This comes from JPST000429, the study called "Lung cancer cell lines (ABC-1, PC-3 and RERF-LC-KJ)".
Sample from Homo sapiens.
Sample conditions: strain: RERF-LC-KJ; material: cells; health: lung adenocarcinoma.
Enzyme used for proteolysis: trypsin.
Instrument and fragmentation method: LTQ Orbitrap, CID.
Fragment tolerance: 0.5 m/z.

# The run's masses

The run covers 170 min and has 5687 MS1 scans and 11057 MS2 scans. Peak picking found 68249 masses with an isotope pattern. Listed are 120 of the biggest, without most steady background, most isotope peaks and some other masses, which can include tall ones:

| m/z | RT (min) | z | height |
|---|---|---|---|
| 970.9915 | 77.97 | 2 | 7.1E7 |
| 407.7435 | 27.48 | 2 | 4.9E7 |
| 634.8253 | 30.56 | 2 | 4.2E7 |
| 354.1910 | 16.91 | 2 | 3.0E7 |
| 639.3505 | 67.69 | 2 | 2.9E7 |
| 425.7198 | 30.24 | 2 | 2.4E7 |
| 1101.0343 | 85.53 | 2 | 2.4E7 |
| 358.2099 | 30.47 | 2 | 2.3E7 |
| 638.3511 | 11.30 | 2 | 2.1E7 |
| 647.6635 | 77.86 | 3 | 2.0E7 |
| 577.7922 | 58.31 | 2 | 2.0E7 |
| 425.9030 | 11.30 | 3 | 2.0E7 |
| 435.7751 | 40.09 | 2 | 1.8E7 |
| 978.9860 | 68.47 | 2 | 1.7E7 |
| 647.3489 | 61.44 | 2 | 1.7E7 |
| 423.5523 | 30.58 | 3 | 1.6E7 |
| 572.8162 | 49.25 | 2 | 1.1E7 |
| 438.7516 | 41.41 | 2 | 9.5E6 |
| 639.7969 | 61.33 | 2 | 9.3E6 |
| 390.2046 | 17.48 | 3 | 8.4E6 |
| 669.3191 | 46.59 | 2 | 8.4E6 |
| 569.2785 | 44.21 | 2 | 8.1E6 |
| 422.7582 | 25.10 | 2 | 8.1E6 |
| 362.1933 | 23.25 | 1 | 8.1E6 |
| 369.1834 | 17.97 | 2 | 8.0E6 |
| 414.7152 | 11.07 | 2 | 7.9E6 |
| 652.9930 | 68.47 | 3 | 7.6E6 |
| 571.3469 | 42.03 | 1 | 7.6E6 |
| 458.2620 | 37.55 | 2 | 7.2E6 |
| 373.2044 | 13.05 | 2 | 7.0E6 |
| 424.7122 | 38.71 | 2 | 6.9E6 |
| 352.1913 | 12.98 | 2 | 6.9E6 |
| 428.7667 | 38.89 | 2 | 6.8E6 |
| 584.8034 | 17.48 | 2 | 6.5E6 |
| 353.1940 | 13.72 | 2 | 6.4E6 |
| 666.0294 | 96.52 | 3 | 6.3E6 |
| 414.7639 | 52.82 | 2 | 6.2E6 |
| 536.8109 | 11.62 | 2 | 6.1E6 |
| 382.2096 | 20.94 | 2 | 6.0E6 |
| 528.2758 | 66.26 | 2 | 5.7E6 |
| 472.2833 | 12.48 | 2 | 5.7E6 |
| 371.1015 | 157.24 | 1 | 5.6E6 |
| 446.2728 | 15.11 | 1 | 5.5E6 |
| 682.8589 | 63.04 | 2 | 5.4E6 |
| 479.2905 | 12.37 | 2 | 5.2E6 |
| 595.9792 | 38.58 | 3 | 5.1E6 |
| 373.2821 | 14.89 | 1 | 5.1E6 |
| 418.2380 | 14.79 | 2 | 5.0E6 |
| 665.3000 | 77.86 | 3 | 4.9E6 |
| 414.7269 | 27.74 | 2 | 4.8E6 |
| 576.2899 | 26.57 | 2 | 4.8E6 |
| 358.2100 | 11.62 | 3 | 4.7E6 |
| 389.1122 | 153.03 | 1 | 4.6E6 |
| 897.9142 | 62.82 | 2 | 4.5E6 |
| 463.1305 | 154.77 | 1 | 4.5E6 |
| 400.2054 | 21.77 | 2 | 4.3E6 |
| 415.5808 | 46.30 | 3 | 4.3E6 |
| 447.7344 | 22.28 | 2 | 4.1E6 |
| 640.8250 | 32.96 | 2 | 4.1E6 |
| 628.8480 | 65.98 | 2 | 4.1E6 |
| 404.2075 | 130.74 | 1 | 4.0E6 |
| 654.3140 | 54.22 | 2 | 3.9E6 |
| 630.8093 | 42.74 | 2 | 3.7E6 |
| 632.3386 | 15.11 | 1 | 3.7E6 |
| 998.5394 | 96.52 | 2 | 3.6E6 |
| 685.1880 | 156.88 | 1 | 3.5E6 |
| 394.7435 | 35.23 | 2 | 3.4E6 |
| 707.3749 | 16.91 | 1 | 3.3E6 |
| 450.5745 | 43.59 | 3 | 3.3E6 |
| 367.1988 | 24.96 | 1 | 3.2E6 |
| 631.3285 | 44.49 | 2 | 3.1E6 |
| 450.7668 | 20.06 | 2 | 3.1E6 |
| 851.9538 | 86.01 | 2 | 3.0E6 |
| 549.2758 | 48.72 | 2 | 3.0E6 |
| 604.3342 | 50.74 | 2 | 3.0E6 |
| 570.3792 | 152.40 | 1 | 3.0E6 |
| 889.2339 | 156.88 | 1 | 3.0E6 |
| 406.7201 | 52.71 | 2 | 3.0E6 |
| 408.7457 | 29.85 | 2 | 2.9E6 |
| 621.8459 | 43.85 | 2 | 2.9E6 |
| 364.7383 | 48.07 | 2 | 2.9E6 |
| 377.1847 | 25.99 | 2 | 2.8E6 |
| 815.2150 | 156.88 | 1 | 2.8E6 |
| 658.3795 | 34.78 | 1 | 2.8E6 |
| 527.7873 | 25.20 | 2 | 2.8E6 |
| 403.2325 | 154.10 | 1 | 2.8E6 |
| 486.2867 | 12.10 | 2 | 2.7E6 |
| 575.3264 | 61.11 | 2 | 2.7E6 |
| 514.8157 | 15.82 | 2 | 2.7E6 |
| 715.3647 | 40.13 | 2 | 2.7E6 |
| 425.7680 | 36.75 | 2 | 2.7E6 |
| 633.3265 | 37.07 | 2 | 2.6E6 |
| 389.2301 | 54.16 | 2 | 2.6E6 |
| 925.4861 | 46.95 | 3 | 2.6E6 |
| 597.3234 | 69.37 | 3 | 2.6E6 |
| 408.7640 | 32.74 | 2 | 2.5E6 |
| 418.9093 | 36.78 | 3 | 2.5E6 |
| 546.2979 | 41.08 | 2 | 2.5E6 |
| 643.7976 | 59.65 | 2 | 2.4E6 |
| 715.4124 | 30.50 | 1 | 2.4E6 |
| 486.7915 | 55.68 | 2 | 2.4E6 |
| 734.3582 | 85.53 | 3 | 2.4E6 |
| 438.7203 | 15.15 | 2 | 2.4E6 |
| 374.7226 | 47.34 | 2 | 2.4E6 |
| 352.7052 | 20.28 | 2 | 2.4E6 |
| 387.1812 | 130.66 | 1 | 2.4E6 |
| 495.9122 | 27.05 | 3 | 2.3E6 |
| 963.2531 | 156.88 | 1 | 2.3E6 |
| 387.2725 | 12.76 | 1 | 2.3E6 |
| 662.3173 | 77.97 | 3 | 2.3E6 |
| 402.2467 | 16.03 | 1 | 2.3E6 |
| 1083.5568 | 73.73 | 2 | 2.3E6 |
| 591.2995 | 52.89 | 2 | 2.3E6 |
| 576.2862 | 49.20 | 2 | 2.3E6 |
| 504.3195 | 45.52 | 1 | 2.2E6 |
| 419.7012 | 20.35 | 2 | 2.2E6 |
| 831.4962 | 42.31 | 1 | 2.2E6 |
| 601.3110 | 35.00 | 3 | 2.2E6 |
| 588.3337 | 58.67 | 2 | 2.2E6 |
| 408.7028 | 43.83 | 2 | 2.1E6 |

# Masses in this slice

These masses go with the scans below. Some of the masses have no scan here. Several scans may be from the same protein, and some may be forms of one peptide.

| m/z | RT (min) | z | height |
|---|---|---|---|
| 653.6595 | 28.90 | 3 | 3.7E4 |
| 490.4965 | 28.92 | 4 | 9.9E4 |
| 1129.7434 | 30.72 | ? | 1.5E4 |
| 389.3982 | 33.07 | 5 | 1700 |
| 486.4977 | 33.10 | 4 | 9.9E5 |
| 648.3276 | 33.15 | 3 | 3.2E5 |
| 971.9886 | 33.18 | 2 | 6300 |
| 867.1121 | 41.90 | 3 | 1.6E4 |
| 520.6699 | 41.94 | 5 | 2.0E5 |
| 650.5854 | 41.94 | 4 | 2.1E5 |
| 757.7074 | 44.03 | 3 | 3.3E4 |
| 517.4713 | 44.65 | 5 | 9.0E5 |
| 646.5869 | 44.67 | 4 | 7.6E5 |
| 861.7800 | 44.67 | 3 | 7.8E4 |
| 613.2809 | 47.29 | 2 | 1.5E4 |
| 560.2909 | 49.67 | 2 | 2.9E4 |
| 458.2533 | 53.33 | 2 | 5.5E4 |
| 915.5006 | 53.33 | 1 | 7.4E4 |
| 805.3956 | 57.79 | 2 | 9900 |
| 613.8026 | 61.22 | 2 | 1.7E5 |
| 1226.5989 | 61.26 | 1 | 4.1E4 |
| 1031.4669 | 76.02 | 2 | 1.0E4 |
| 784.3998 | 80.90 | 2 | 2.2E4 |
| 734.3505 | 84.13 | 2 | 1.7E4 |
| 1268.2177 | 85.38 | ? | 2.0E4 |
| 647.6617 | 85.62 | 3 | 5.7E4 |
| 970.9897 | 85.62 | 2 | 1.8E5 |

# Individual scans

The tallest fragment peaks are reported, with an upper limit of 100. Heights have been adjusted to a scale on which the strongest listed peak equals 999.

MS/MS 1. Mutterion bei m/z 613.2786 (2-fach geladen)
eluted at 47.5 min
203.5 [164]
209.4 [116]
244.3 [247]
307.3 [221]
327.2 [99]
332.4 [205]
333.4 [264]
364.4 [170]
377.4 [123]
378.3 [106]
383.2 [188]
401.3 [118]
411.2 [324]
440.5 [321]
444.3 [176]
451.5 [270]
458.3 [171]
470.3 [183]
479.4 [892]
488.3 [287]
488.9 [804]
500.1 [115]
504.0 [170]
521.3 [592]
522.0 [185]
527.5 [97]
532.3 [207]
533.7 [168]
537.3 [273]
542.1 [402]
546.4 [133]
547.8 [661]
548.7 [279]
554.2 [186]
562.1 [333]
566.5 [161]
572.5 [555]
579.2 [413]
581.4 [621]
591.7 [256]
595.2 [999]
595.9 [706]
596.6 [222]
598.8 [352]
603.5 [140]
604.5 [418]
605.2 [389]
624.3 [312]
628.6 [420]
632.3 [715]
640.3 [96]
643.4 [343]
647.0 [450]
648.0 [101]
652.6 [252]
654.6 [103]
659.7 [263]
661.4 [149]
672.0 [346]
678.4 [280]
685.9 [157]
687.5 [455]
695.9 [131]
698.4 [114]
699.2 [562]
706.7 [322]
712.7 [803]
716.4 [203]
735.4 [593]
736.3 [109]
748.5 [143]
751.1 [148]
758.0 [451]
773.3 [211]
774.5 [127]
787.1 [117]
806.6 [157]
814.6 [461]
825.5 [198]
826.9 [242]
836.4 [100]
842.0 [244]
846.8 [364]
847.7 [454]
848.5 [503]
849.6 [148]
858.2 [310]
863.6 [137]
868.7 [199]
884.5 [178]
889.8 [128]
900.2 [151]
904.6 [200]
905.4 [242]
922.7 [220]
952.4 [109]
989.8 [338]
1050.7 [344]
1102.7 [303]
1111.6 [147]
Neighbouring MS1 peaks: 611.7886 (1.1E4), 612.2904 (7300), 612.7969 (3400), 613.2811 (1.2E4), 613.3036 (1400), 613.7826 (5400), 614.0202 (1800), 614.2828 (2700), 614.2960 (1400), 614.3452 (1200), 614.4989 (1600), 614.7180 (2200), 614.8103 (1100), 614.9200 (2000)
Shortlist:
1) [+42.0106]-AATDFVQEM[+15.9949]R (0.90)
Protein: Small integral membrane protein 5 (SMIM5, Q71RC9)
Fragment annotation: 579.2 -> y(4); 521.3 -> y(8)^2; 647.0 -> b(6); 604.5 -> precursor-H2O^2; 648.0 -> b(6) iso1

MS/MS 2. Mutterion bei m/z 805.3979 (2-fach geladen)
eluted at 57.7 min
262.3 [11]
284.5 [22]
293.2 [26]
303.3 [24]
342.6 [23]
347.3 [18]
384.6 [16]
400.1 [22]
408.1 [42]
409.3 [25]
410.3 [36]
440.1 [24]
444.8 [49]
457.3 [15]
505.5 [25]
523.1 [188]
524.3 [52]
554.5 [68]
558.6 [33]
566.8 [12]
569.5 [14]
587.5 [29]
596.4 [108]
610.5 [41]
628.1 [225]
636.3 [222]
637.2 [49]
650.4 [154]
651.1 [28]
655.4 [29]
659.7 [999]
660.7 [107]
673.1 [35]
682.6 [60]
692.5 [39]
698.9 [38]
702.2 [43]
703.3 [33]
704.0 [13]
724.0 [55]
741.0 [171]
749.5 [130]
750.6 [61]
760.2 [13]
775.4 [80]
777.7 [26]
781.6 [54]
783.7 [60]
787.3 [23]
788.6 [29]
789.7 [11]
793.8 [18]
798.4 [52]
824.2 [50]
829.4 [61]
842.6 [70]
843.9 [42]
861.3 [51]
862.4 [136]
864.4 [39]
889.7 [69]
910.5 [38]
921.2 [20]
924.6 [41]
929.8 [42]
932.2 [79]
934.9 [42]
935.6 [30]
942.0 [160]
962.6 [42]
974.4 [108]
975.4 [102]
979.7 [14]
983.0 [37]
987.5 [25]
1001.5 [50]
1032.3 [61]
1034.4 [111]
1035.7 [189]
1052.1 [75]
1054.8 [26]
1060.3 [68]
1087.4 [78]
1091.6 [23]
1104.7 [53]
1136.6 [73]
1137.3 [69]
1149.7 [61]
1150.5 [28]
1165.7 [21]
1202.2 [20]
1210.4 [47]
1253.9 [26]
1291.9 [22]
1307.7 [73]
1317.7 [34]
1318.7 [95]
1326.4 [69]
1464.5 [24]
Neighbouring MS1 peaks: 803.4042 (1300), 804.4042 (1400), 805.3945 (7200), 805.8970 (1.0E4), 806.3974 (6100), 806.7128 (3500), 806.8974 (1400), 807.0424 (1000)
Shortlist:
1) YEPADTALLLDNM[+15.9949]K (0.99)
Protein: Anterior gradient protein 2 homolog (AGR2, O95994)
Fragment annotation: 408.1 -> y(3); 523.1 -> y(4); 636.3 -> y(5); 749.5 -> y(6); 862.4 -> y(7); 1034.4 -> y(9); 1317.7 -> y(12); 659.7 -> y(12)^2; 293.2 -> b(2); 861.3 -> b(8); 974.4 -> b(9); 1087.4 -> b(10); 650.4 -> y(12)-H2O^2; 637.2 -> y(5) iso1; 750.6 -> y(6) iso1

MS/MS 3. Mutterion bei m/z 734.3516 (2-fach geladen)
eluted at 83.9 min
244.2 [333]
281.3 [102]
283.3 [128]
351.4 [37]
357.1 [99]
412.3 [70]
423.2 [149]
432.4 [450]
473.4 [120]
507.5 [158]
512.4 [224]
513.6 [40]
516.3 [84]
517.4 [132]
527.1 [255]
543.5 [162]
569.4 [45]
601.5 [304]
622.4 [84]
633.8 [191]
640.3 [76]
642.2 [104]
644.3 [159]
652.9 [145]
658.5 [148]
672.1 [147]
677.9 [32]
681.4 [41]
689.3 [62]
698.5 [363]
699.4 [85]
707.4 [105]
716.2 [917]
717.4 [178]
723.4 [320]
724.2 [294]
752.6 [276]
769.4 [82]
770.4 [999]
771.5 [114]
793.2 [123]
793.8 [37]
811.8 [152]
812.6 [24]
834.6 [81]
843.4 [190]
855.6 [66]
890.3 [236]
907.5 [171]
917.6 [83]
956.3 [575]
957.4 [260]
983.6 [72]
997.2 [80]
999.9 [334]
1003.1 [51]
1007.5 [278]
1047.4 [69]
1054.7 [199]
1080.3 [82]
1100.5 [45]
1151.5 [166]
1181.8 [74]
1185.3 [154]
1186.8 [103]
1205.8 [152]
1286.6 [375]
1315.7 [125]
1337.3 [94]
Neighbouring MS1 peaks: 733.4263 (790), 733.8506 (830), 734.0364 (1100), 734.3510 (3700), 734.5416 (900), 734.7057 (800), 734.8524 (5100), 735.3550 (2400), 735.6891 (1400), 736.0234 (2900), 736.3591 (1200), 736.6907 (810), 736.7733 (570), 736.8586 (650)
Shortlist:
1) GWGDQLIWTQTY (0.99)
Protein: Anterior gradient protein 2 homolog (AGR2, O95994)
Fragment annotation: 512.4 -> y(4); 698.5 -> y(5); 244.2 -> b(2); 770.4 -> b(7); 956.3 -> b(8); 1286.6 -> b(11); 681.4 -> y(5)-NH3; 907.5 -> y(7)-NH3; 527.1 -> b(5)-NH3; 640.3 -> b(6)-NH3; 516.3 -> a(5); 283.3 -> y(2) or b(3)-H2O; 513.6 -> y(4) iso1; 699.4 -> y(5) iso1; 771.5 -> b(7) iso1; 957.4 -> b(8) iso1

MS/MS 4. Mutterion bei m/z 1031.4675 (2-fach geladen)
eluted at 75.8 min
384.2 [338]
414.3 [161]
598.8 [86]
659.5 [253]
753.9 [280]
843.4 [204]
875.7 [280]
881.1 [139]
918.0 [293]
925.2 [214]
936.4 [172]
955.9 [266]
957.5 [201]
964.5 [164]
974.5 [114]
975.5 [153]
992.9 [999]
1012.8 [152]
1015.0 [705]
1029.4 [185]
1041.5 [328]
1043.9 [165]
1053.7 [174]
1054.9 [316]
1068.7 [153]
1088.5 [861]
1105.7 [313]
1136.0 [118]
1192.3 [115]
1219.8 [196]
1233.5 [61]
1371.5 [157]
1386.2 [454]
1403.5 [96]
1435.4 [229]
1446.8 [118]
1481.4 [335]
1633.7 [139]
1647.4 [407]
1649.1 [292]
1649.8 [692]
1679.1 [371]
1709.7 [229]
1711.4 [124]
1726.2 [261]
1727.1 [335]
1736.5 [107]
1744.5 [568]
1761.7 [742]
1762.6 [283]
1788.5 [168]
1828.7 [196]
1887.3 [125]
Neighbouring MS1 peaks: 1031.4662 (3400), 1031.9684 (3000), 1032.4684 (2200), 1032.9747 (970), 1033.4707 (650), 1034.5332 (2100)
Shortlist:
1) NPDGTMNLMNWEC[+71.0371]AIPGK (0.90)
Protein: SUMO-conjugating enzyme UBC9 (UBE2I, P63279)
Fragment annotation: 414.3 -> y(4); 659.5 -> y(6); 1219.8 -> y(10); 1446.8 -> y(12); 1679.1 -> y(14); 384.2 -> b(4); 843.4 -> b(8); 1403.5 -> b(12); 1761.7 -> b(15); 957.5 -> y(8)-NH3 or b(9)-NH3; 974.5 -> y(8) or b(9); 1088.5 -> y(9) or b(10); 1762.6 -> b(15) iso1

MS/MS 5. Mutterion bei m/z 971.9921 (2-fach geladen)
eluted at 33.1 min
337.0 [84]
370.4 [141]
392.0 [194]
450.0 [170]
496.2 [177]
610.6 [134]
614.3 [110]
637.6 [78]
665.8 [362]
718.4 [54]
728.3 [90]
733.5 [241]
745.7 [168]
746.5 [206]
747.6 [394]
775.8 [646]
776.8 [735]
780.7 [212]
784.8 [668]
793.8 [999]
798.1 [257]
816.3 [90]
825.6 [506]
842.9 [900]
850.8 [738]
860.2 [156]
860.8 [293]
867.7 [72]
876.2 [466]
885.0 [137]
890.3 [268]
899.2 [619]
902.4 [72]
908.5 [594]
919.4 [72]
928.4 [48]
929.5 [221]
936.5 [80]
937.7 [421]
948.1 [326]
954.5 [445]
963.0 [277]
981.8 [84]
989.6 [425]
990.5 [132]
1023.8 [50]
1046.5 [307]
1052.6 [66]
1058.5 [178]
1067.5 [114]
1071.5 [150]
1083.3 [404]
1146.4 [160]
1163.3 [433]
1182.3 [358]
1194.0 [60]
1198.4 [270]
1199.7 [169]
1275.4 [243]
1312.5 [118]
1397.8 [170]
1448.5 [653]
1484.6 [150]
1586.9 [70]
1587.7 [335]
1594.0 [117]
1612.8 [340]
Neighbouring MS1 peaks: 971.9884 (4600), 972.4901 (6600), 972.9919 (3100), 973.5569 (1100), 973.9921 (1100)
Shortlist:
1) MIIHHLDEC[+71.0371]PHSQALK (0.90)
Protein: Anterior gradient protein 2 homolog (AGR2, O95994)
Fragment annotation: 954.5 -> y(8); 1083.3 -> y(9); 1198.4 -> y(10); 1448.5 -> y(12); 793.8 -> y(13)^2; 860.2 -> b(7); 989.6 -> b(8); 1163.3 -> b(9); 1397.8 -> b(11); 1484.6 -> b(12); 1612.8 -> b(13); 899.2 -> b(15)^2; 936.5 -> y(8)-H2O; 614.3 -> b(5)-H2O; 963.0 -> precursor-H2O^2; 990.5 -> b(8) iso1

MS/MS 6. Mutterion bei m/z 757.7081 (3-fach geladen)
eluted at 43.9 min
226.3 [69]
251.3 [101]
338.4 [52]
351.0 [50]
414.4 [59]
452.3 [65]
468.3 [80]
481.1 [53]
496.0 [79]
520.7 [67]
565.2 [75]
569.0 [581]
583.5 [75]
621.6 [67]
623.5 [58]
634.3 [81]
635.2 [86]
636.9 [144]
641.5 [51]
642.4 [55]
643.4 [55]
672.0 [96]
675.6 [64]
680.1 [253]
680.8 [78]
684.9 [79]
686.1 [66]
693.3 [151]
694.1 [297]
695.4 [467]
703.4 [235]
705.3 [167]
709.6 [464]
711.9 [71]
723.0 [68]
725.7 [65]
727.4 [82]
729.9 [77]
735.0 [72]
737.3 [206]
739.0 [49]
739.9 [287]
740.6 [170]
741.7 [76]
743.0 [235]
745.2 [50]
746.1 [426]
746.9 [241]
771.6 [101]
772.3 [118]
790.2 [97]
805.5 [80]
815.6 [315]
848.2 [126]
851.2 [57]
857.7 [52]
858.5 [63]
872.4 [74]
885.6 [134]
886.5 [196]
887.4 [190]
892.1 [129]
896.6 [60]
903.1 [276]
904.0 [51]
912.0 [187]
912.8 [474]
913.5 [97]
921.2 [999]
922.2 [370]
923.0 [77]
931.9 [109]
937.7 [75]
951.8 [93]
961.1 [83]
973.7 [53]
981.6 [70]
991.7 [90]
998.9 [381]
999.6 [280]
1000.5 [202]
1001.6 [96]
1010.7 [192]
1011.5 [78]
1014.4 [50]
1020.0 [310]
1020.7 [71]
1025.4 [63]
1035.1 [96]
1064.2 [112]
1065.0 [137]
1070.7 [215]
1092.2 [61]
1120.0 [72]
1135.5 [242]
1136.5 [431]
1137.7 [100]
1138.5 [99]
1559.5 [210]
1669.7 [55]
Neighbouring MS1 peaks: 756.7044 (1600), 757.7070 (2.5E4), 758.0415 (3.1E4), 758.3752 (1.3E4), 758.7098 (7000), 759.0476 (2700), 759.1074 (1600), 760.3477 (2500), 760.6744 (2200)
Shortlist:
1) TSNKPLMIIHHLDEC[+71.0371]PHSQ (0.90)
Protein: Anterior gradient protein 2 homolog (AGR2, O95994)
Fragment annotation: 468.3 -> y(4); 642.4 -> y(5); 771.6 -> y(6); 886.5 -> y(7); 999.6 -> y(8); 1136.5 -> y(9); 921.2 -> y(15)^2; 695.4 -> y(17)^3; 641.5 -> b(6); 885.6 -> b(8); 998.9 -> b(9); 636.9 -> b(11)^2; 815.6 -> b(14)^2; 414.4 -> b(4)-NH3; 623.5 -> b(6)-H2O; 1010.7 -> b(17)-H2O^2; 857.7 -> a(8); 1000.5 -> y(8) iso1; 1137.7 -> y(9) iso1

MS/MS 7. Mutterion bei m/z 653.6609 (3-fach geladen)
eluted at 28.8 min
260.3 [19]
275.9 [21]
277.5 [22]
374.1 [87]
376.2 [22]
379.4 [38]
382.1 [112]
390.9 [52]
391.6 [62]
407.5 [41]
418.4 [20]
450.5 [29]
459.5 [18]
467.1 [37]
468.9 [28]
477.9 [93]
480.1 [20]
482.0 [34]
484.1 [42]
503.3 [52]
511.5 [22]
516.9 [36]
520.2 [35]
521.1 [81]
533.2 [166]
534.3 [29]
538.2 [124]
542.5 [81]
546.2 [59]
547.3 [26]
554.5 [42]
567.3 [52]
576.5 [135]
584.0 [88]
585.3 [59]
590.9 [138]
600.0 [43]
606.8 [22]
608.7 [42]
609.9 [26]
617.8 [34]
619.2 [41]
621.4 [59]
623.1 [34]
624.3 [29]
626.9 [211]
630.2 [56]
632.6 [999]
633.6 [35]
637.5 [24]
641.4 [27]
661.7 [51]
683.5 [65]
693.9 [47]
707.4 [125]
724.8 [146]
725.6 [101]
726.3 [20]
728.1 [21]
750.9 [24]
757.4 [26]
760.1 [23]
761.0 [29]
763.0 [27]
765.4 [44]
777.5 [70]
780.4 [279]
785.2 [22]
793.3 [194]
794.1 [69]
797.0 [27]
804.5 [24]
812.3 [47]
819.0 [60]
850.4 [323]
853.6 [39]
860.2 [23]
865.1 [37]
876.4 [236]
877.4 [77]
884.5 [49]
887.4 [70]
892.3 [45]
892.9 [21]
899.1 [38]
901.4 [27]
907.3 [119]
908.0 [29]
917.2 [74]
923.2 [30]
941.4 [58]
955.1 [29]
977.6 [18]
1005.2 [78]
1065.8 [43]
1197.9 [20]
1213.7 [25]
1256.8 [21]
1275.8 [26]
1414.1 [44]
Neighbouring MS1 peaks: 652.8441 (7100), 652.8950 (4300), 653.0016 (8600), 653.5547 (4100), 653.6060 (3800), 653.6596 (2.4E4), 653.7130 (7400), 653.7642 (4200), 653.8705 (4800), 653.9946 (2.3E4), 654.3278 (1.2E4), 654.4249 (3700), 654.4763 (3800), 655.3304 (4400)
Compared with scan 5, the neutral mass is about 15.99 Da heavier. Recurring here: scan 5's y(13)^2. Shifted by that mass, divided by the ion's charge: scan 5's b(7) to 876.4, b(15)^2 to 907.3.
Shortlist:
1) M[+15.9949]IIHHLDEC[+71.0371]PHSQALK (0.90)
Protein: Anterior gradient protein 2 homolog (AGR2, O95994)
Fragment annotation: 260.3 -> y(2); 546.2 -> y(5); 780.4 -> y(7); 477.9 -> y(8)^2; 542.5 -> y(9)^2; 724.8 -> y(12)^2; 793.3 -> y(13)^2; 374.1 -> b(3); 876.4 -> b(7); 707.4 -> b(11)^2; 907.3 -> b(15)^2; 533.2 -> y(9)-H2O^2; 850.4 -> b(14)^2 or y(14)^2; 547.3 -> y(5) iso1; 877.4 -> b(7) iso1

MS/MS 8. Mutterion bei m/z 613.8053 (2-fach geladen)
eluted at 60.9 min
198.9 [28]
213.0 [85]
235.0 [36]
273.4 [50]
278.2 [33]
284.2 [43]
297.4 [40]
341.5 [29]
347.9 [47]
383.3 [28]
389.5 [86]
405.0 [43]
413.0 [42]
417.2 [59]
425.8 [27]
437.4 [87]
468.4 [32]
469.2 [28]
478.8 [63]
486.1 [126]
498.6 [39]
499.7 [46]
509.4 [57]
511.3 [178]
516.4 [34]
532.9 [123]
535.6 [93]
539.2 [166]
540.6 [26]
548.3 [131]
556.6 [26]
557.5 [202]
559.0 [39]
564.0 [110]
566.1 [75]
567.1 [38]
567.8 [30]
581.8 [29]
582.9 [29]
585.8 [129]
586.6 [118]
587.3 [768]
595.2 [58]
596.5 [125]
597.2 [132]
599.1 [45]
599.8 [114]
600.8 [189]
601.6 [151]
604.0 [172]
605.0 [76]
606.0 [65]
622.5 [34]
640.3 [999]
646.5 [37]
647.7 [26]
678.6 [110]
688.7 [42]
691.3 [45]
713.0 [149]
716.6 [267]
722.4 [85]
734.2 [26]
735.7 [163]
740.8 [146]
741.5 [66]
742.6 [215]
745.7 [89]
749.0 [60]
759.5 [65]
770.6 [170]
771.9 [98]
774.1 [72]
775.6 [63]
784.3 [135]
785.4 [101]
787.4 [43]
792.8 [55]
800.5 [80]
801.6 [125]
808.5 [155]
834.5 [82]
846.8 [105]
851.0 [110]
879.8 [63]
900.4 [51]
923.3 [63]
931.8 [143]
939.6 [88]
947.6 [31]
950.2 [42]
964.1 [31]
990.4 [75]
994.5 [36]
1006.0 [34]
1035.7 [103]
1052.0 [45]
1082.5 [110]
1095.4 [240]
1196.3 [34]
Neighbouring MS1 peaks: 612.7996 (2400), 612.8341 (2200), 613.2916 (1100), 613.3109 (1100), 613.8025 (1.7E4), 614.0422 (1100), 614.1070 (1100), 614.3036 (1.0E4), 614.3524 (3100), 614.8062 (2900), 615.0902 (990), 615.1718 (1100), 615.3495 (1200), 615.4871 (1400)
Shortlist:
1) LYAYEPADTAL (0.99)
Protein: Anterior gradient protein 2 homolog (AGR2, O95994)
Fragment annotation: 587.3 -> y(6); 716.6 -> y(7); 511.3 -> b(4); 640.3 -> b(5); 808.5 -> b(7); 1095.4 -> b(10)

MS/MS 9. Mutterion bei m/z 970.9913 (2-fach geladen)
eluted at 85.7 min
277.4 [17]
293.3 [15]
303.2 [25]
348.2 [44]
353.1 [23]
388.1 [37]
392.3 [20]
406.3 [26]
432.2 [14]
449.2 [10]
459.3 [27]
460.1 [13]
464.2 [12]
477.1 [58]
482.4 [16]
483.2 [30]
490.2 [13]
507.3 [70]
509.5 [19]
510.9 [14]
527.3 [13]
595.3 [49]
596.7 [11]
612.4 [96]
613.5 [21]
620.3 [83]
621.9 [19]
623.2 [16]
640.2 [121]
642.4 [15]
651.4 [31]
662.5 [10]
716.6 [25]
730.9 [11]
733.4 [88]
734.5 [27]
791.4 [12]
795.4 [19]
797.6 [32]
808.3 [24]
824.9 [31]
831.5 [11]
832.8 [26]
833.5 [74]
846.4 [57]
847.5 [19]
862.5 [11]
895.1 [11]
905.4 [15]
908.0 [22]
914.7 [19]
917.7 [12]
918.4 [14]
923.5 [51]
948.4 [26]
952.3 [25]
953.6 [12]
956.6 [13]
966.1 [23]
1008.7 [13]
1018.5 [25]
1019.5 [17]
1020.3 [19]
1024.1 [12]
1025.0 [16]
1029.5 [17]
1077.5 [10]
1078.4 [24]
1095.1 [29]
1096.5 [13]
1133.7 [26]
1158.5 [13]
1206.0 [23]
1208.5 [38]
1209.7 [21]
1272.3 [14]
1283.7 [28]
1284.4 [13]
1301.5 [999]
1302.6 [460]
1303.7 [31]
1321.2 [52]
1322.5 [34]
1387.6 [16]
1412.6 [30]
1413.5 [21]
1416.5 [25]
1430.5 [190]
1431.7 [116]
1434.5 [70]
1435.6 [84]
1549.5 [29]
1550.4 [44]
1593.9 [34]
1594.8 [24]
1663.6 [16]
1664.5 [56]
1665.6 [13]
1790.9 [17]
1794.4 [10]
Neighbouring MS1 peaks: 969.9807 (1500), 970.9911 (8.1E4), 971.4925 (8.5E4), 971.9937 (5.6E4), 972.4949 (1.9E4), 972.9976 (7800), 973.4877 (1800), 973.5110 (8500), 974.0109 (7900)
Compared with scan 8, this peptide measures about 714.37 Da heavier. Shared peaks include that scan's b(5) and b(7). Moved by the same mass: that scan's y(6) to 1301.5 (y(12) here), y(7) to 1430.5 (y(13) here).
Shortlist:
1) LYAYEPADTALLLDNMK (0.99)
Protein: Anterior gradient protein 2 homolog (AGR2, O95994)
Fragment annotation: 392.3 -> y(3); 507.3 -> y(4); 620.3 -> y(5); 733.4 -> y(6); 846.4 -> y(7); 459.3 -> y(8)^2; 1018.5 -> y(9); 1133.7 -> y(10); 1301.5 -> y(12); 651.4 -> y(12)^2; 1430.5 -> y(13); 1593.9 -> y(14); 797.6 -> y(14)^2; 348.2 -> b(3); 640.2 -> b(5); 808.3 -> b(7); 923.5 -> b(8); 1208.5 -> b(11); 1434.5 -> b(13); 1283.7 -> y(12)-H2O; 1412.6 -> y(13)-H2O; 1416.5 -> b(13)-H2O; 483.2 -> a(4); 612.4 -> a(5); 734.5 -> y(6) iso1; 847.5 -> y(7) iso1; 1019.5 -> y(9) iso1; 1209.7 -> b(11) iso1; 1302.6 -> y(12) iso1; 1413.5 -> y(13)-H2O iso1; 1594.8 -> y(14) iso1

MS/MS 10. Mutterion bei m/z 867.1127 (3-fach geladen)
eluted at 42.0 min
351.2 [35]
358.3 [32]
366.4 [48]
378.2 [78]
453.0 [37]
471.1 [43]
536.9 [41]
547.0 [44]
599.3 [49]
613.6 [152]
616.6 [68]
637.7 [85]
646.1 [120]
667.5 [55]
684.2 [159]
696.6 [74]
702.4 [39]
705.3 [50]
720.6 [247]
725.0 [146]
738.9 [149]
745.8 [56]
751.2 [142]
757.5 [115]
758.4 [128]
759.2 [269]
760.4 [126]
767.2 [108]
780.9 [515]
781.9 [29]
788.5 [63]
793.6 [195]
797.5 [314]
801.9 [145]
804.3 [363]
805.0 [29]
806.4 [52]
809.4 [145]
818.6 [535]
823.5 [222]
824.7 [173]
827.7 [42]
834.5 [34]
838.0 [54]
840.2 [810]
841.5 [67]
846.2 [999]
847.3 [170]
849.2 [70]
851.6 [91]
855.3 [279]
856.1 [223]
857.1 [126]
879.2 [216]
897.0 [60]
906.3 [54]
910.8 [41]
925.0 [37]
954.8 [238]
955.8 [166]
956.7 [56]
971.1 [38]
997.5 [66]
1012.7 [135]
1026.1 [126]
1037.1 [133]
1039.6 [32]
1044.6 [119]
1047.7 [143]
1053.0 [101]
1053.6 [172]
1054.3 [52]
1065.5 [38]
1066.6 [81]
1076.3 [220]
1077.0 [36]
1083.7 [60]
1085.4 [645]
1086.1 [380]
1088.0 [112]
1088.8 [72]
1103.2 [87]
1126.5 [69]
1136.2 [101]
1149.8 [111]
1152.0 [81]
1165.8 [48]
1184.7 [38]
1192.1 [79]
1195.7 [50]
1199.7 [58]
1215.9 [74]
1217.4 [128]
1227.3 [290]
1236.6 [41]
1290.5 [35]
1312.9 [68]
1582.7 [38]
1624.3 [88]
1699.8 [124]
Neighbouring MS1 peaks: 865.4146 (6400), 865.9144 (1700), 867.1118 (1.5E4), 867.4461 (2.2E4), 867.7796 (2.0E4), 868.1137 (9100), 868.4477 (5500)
Against scan 7, this peptide measures about 640.36 Da heavier. Shared peaks include that scan's y(12)^2 and y(13)^2. Shifted by that mass, divided by the ion's charge: that scan's b(15)^2 to 1227.3 (b(21)^2 here).
Shortlist:
1) TSNKPLM[+15.9949]IIHHLDEC[+71.0371]PHSQALK (0.90)
Protein: Anterior gradient protein 2 homolog (AGR2, O95994)
Fragment annotation: 1083.7 -> y(9); 725.0 -> y(12)^2; 793.6 -> y(13)^2; 1085.4 -> y(18)^2; 804.3 -> y(20)^3; 788.5 -> b(7); 759.2 -> b(13)^2; 823.5 -> b(14)^2; 780.9 -> b(20)^3; 1227.3 -> b(21)^2; 818.6 -> b(21)^3; 1065.5 -> y(9)-H2O; 997.5 -> b(9)-NH3

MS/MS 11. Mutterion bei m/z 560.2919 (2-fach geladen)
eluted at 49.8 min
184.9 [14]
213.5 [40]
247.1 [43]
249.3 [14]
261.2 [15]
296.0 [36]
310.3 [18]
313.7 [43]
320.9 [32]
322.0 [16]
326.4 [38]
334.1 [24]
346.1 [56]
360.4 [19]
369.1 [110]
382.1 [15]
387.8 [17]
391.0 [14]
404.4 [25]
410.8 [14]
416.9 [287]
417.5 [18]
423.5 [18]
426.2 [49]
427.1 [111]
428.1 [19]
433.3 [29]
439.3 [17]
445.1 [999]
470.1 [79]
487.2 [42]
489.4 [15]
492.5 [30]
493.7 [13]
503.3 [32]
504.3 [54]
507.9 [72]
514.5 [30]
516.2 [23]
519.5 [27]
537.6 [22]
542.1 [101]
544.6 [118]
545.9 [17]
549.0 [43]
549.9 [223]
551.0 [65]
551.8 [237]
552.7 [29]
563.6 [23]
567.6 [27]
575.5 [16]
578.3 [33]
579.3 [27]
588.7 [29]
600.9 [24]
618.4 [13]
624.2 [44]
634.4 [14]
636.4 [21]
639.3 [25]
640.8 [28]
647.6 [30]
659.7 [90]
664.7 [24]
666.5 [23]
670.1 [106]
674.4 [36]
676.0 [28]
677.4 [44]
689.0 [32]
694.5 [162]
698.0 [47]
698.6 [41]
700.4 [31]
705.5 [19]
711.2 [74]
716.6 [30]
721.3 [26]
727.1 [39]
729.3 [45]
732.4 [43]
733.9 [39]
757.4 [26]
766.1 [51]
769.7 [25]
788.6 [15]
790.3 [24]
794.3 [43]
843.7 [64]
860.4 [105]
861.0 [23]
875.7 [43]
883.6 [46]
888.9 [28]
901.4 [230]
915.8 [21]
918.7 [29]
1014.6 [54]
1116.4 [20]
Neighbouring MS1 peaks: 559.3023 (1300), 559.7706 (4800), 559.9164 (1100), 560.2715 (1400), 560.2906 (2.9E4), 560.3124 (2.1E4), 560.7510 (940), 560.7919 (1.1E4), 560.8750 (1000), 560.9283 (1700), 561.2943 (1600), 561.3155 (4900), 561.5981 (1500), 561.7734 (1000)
Shortlist:
1) IVITDC[+71.0371]GQLS (0.90)
Protein: Peptidyl-prolyl cis-trans isomerase F, mitochondrial (PPIF, P30405)
Fragment annotation: 794.3 -> y(7); 427.1 -> b(4); 542.1 -> b(5); 901.4 -> b(8); 1014.6 -> b(9); 428.1 -> b(4) iso1

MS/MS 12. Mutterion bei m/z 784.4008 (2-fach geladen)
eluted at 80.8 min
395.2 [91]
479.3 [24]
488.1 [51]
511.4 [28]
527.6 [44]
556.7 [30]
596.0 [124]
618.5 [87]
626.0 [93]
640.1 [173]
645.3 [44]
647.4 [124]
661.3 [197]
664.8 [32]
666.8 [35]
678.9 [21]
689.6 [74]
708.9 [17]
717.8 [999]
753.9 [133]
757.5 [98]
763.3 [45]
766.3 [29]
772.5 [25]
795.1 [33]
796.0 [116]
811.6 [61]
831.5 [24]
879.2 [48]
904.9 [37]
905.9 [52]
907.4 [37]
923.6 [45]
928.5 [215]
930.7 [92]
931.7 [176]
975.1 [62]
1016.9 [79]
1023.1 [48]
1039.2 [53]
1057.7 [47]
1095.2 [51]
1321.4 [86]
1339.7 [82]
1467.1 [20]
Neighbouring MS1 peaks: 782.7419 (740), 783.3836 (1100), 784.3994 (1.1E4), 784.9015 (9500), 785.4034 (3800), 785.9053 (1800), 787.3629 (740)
Compared with scan 8, this peptide measures about 341.19 Da heavier. Shared peaks include scan 8's b(5) and b(10). Moved by the same mass: that scan's y(6) to 928.5 (y(9) here).
Shortlist:
1) LYAYEPADTALLLD (0.90)
Protein: Anterior gradient protein 2 homolog (AGR2, O95994)
Fragment annotation: 645.3 -> y(6); 928.5 -> y(9); 640.1 -> b(5); 1095.2 -> b(10); 1321.4 -> b(12); 1039.2 -> y(10)-H2O

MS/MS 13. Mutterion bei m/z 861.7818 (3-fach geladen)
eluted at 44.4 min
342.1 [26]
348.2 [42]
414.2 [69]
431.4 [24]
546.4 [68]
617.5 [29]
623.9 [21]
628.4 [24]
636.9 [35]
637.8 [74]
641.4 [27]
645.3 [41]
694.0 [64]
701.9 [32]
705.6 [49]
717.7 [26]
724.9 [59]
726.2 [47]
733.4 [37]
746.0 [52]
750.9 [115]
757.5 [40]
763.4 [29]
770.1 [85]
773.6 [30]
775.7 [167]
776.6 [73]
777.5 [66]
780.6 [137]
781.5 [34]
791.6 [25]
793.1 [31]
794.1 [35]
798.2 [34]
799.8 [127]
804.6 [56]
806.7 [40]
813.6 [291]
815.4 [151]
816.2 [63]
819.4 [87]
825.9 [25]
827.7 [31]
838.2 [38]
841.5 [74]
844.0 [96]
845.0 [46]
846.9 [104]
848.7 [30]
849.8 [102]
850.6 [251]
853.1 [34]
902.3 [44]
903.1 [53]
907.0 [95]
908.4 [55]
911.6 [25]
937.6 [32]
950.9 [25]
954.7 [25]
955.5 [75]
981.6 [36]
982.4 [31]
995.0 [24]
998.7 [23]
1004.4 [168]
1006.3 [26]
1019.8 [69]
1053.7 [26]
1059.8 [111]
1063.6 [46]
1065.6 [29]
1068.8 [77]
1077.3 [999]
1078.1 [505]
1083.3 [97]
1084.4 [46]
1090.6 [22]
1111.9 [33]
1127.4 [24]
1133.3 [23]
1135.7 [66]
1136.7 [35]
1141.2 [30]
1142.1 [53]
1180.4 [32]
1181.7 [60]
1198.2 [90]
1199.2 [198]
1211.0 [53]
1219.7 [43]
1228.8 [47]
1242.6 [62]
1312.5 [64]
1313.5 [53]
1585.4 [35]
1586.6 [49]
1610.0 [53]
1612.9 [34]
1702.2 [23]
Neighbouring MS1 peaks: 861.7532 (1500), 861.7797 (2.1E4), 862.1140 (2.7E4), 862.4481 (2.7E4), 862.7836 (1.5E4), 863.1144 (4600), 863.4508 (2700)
Against scan 10, the neutral mass is about 15.99 Da lighter. Shared peaks include scan 10's y(9) and y(12)^2. Shifted by that mass, divided by the ion's charge: scan 10's b(13)^2 to 750.9, b(14)^2 to 815.4, b(20)^3 to 775.7, y(18)^2 to 1077.3.
Shortlist:
1) TSNKPLMIIHHLDEC[+71.0371]PHSQALK (0.90)
Protein: Anterior gradient protein 2 homolog (AGR2, O95994)
Fragment annotation: 1083.3 -> y(9); 724.9 -> y(12)^2; 849.8 -> y(14)^2; 1077.3 -> y(18)^2; 1141.2 -> y(19)^2; 750.9 -> b(13)^2; 815.4 -> b(14)^2; 902.3 -> b(15)^2; 950.9 -> b(16)^2; 775.7 -> b(20)^3; 1180.4 -> y(10)-H2O; 1198.2 -> y(20)^2 or y(10); 1084.4 -> y(9) iso1

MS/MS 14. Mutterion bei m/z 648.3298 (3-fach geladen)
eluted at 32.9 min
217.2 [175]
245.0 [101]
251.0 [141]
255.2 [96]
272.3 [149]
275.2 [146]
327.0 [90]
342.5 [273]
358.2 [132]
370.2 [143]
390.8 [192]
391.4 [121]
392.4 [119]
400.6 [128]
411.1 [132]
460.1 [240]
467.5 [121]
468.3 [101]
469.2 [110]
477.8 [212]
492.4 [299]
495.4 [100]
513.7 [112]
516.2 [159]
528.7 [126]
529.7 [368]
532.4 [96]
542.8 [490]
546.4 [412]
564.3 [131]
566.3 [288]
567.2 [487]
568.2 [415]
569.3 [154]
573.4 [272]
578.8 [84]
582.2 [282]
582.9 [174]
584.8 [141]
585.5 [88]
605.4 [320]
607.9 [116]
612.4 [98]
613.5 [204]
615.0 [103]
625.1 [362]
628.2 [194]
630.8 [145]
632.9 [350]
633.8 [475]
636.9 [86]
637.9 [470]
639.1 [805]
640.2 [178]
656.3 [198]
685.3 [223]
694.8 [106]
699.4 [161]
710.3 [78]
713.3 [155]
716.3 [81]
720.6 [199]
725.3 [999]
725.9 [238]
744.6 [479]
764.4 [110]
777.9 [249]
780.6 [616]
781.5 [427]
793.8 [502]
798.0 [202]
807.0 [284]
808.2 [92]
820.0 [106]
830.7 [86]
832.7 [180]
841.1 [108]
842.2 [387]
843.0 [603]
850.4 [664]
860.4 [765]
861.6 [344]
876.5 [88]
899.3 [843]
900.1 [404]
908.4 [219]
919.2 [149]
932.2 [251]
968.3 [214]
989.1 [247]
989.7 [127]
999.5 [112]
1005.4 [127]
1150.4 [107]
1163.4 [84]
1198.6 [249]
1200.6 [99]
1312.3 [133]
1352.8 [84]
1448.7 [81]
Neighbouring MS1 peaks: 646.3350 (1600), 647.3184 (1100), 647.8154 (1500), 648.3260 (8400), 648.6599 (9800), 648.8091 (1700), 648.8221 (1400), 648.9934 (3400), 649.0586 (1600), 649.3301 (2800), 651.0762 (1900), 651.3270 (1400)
The same neutral mass as scan 5, at another charge and at about the same time. Recurring here: scan 5's b(7), b(8), b(15)^2, y(10), y(12) and y(13)^2.
Shortlist:
1) MIIHHLDEC[+71.0371]PHSQALK (0.90)
Protein: Anterior gradient protein 2 homolog (AGR2, O95994)
Fragment annotation: 546.4 -> y(5); 342.5 -> y(6)^2; 780.6 -> y(7); 1198.6 -> y(10); 656.3 -> y(11)^2; 1448.7 -> y(12); 725.3 -> y(12)^2; 793.8 -> y(13)^2; 529.7 -> y(13)^3; 850.4 -> y(14)^2; 567.2 -> y(14)^3; 245.0 -> b(2); 358.2 -> b(3); 860.4 -> b(7); 989.7 -> b(8); 630.8 -> b(10)^2; 699.4 -> b(11)^2; 807.0 -> b(13)^2; 899.3 -> b(15)^2; 217.2 -> a(2); 495.4 -> b(4) or b(8)^2; 861.6 -> b(7) iso1

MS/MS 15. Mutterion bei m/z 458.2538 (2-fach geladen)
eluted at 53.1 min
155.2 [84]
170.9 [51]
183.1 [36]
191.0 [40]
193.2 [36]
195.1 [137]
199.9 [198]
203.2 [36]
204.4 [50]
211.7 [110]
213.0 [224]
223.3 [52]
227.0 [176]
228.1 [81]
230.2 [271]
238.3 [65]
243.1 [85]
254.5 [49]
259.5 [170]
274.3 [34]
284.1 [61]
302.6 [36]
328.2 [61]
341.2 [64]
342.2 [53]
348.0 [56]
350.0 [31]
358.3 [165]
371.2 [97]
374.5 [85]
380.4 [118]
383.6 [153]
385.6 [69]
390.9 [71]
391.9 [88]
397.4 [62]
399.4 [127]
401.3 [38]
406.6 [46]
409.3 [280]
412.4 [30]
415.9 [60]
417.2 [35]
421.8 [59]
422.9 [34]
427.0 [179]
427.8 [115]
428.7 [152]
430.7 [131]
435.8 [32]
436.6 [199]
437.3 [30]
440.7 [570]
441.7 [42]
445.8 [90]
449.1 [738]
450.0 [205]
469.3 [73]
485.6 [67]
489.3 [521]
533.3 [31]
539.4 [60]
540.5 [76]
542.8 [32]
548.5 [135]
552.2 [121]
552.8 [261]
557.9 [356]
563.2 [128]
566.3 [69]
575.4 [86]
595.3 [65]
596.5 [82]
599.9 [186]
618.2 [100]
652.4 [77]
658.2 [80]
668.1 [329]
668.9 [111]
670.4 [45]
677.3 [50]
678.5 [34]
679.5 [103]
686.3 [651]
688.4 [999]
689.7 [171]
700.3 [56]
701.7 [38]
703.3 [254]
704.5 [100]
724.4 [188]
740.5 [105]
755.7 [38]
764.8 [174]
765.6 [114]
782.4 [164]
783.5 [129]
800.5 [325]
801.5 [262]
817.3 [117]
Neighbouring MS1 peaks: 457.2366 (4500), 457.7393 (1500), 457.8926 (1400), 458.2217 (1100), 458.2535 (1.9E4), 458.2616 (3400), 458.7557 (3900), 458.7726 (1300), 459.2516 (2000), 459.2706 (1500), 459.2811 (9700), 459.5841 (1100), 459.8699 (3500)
Shortlist:
1) VITIMQNP (0.95)
Protein: Small ribosomal subunit protein uS13 (RPS18, P62269)
Fragment annotation: 230.2 -> y(2); 489.3 -> y(4); 703.3 -> y(6); 213.0 -> b(2); 686.3 -> b(6); 800.5 -> b(7); 195.1 -> b(2)-H2O; 409.3 -> b(4)-H2O; 782.4 -> b(7)-H2O; 449.1 -> precursor-H2O^2

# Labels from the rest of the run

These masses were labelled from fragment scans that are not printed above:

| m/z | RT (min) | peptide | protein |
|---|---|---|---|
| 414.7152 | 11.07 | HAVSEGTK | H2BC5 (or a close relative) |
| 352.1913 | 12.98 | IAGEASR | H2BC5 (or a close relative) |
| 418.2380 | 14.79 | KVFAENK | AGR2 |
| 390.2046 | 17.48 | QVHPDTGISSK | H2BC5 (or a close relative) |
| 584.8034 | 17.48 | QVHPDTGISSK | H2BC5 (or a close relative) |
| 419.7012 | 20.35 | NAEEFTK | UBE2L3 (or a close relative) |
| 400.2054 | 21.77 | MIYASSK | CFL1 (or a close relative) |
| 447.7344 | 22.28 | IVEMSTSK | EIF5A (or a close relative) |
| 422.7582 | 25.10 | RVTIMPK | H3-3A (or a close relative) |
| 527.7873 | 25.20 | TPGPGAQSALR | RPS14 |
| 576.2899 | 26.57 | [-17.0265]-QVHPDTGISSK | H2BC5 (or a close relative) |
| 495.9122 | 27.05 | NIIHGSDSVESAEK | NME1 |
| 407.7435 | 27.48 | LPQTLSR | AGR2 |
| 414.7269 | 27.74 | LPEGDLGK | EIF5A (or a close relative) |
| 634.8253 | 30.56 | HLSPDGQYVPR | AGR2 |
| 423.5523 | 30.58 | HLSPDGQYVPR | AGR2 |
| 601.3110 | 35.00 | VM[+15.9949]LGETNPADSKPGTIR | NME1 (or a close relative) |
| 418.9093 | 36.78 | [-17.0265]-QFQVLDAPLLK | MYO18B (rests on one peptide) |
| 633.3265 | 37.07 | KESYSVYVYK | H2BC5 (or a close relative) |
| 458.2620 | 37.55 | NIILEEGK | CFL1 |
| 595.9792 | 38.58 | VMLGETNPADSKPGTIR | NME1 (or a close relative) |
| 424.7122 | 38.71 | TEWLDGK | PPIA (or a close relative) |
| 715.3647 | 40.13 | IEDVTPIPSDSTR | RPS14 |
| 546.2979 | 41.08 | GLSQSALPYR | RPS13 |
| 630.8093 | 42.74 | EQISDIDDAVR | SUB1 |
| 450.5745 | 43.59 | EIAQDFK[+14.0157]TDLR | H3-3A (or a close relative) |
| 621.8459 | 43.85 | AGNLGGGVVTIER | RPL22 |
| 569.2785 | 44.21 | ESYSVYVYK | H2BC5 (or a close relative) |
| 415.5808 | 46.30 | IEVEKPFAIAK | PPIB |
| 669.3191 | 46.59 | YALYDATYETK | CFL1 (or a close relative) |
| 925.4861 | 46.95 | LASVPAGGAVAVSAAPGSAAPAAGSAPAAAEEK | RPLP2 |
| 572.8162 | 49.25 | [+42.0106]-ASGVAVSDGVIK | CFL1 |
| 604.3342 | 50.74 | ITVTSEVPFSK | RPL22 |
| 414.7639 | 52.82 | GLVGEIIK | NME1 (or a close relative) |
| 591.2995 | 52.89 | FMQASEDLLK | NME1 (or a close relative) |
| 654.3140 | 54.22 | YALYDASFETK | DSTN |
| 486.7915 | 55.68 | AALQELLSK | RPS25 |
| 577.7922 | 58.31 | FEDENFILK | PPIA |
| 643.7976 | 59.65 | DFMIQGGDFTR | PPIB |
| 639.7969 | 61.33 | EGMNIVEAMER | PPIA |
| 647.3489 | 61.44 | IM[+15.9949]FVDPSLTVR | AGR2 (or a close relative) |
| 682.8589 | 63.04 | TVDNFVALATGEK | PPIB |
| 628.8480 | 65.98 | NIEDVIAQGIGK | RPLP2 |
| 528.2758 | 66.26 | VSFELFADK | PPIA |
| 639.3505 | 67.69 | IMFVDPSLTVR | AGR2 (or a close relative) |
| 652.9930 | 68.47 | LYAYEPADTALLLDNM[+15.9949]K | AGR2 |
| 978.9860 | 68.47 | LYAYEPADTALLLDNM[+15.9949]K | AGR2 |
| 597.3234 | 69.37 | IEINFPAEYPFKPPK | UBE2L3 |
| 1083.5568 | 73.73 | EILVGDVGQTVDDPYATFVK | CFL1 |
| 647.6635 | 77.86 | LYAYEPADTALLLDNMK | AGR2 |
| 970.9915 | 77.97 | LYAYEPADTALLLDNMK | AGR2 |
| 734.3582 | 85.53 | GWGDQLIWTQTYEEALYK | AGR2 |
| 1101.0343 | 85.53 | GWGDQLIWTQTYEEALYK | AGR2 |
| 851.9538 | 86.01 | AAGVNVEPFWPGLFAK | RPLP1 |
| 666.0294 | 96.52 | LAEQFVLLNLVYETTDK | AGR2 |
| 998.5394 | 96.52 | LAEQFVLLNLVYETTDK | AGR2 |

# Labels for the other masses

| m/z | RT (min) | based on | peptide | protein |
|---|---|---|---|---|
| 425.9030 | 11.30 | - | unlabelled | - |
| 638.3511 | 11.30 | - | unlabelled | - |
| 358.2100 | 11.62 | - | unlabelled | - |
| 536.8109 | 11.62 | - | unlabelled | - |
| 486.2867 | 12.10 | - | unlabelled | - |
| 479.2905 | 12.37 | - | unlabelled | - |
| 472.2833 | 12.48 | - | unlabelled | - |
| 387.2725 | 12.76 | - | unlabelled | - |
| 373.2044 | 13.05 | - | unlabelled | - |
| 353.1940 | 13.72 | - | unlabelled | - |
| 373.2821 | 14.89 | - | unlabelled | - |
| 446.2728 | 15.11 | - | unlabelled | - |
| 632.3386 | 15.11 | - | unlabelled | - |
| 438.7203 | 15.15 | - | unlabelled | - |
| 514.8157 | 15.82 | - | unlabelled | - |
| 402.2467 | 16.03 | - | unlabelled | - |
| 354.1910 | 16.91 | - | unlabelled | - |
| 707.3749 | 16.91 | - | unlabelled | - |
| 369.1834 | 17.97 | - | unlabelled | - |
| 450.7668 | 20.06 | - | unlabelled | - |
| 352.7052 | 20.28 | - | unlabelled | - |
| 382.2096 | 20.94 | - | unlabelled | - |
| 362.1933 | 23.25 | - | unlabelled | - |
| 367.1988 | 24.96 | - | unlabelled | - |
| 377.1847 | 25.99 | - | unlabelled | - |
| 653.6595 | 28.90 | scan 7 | M[+15.9949]IIHHLDEC[+71.0371]PHSQALK | AGR2 |
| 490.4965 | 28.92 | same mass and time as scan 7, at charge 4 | M[+15.9949]IIHHLDEC[+71.0371]PHSQALK | AGR2 |
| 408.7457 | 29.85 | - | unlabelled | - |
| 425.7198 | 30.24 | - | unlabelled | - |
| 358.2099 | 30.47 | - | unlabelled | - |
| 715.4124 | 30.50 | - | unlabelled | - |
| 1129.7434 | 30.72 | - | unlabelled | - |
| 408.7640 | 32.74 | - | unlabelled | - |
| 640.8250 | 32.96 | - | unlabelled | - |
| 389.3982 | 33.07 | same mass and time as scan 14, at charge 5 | MIIHHLDEC[+71.0371]PHSQALK | AGR2 |
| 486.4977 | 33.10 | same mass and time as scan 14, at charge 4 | MIIHHLDEC[+71.0371]PHSQALK | AGR2 |
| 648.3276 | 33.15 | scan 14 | MIIHHLDEC[+71.0371]PHSQALK | AGR2 |
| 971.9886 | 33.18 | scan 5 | MIIHHLDEC[+71.0371]PHSQALK | AGR2 |
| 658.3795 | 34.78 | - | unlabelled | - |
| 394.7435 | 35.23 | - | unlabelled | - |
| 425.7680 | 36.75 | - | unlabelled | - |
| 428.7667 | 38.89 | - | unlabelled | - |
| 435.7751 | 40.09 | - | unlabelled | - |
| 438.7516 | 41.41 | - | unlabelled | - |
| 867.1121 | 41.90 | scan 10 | TSNKPLM[+15.9949]IIHHLDEC[+71.0371]PHSQALK | AGR2 |
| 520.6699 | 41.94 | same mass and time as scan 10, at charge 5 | TSNKPLM[+15.9949]IIHHLDEC[+71.0371]PHSQALK | AGR2 |
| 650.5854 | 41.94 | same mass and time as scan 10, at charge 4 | TSNKPLM[+15.9949]IIHHLDEC[+71.0371]PHSQALK | AGR2 |
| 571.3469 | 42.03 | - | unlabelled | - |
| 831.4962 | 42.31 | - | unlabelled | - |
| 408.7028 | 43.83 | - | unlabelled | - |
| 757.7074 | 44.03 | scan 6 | TSNKPLMIIHHLDEC[+71.0371]PHSQ | AGR2 |
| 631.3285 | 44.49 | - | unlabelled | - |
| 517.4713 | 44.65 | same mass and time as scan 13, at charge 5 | TSNKPLMIIHHLDEC[+71.0371]PHSQALK | AGR2 |
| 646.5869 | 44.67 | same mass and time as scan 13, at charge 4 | TSNKPLMIIHHLDEC[+71.0371]PHSQALK | AGR2 |
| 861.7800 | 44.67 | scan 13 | TSNKPLMIIHHLDEC[+71.0371]PHSQALK | AGR2 |
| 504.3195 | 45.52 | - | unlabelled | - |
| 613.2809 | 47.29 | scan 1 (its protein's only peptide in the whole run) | [+42.0106]-AATDFVQEM[+15.9949]R | SMIM5 (rests on one peptide) |
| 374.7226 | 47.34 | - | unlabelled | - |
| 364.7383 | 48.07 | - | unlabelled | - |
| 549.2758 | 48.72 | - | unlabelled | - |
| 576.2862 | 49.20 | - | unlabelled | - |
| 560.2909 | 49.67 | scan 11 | IVITDC[+71.0371]GQLS | PPIF |
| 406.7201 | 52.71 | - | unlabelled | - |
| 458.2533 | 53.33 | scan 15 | VITIMQNP | RPS18 |
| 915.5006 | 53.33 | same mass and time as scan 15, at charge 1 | VITIMQNP | RPS18 |
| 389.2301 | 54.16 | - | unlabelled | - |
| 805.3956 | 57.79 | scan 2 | YEPADTALLLDNM[+15.9949]K | AGR2 |
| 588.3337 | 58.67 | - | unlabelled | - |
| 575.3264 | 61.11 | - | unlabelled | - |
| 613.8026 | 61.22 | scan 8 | LYAYEPADTAL | AGR2 |
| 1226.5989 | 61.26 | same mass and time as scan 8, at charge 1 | LYAYEPADTAL | AGR2 |
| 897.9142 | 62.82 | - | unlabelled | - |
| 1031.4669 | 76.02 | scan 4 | NPDGTMNLMNWEC[+71.0371]AIPGK | UBE2I |
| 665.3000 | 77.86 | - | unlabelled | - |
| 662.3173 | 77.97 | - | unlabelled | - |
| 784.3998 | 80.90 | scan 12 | LYAYEPADTALLLD | AGR2 |
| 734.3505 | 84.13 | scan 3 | GWGDQLIWTQTY | AGR2 |
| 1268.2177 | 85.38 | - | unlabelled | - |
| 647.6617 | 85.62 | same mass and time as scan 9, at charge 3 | LYAYEPADTALLLDNMK | AGR2 |
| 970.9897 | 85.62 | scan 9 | LYAYEPADTALLLDNMK | AGR2 |
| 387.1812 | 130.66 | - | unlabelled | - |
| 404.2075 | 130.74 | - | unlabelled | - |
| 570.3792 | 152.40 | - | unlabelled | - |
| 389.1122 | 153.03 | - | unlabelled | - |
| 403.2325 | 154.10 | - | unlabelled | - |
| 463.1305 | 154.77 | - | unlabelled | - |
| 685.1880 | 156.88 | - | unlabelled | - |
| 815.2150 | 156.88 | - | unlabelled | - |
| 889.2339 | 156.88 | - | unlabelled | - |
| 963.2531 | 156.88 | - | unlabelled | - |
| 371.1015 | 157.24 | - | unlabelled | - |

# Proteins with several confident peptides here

- Scans 2, 3, 5, 6, 7, 8, 9, 10, 12, 13 and 14: 8 peptides of Anterior gradient protein 2 homolog (AGR2, O95994). These scans cover residues 47-58, 67-88 and 149-165 of its 175 residues.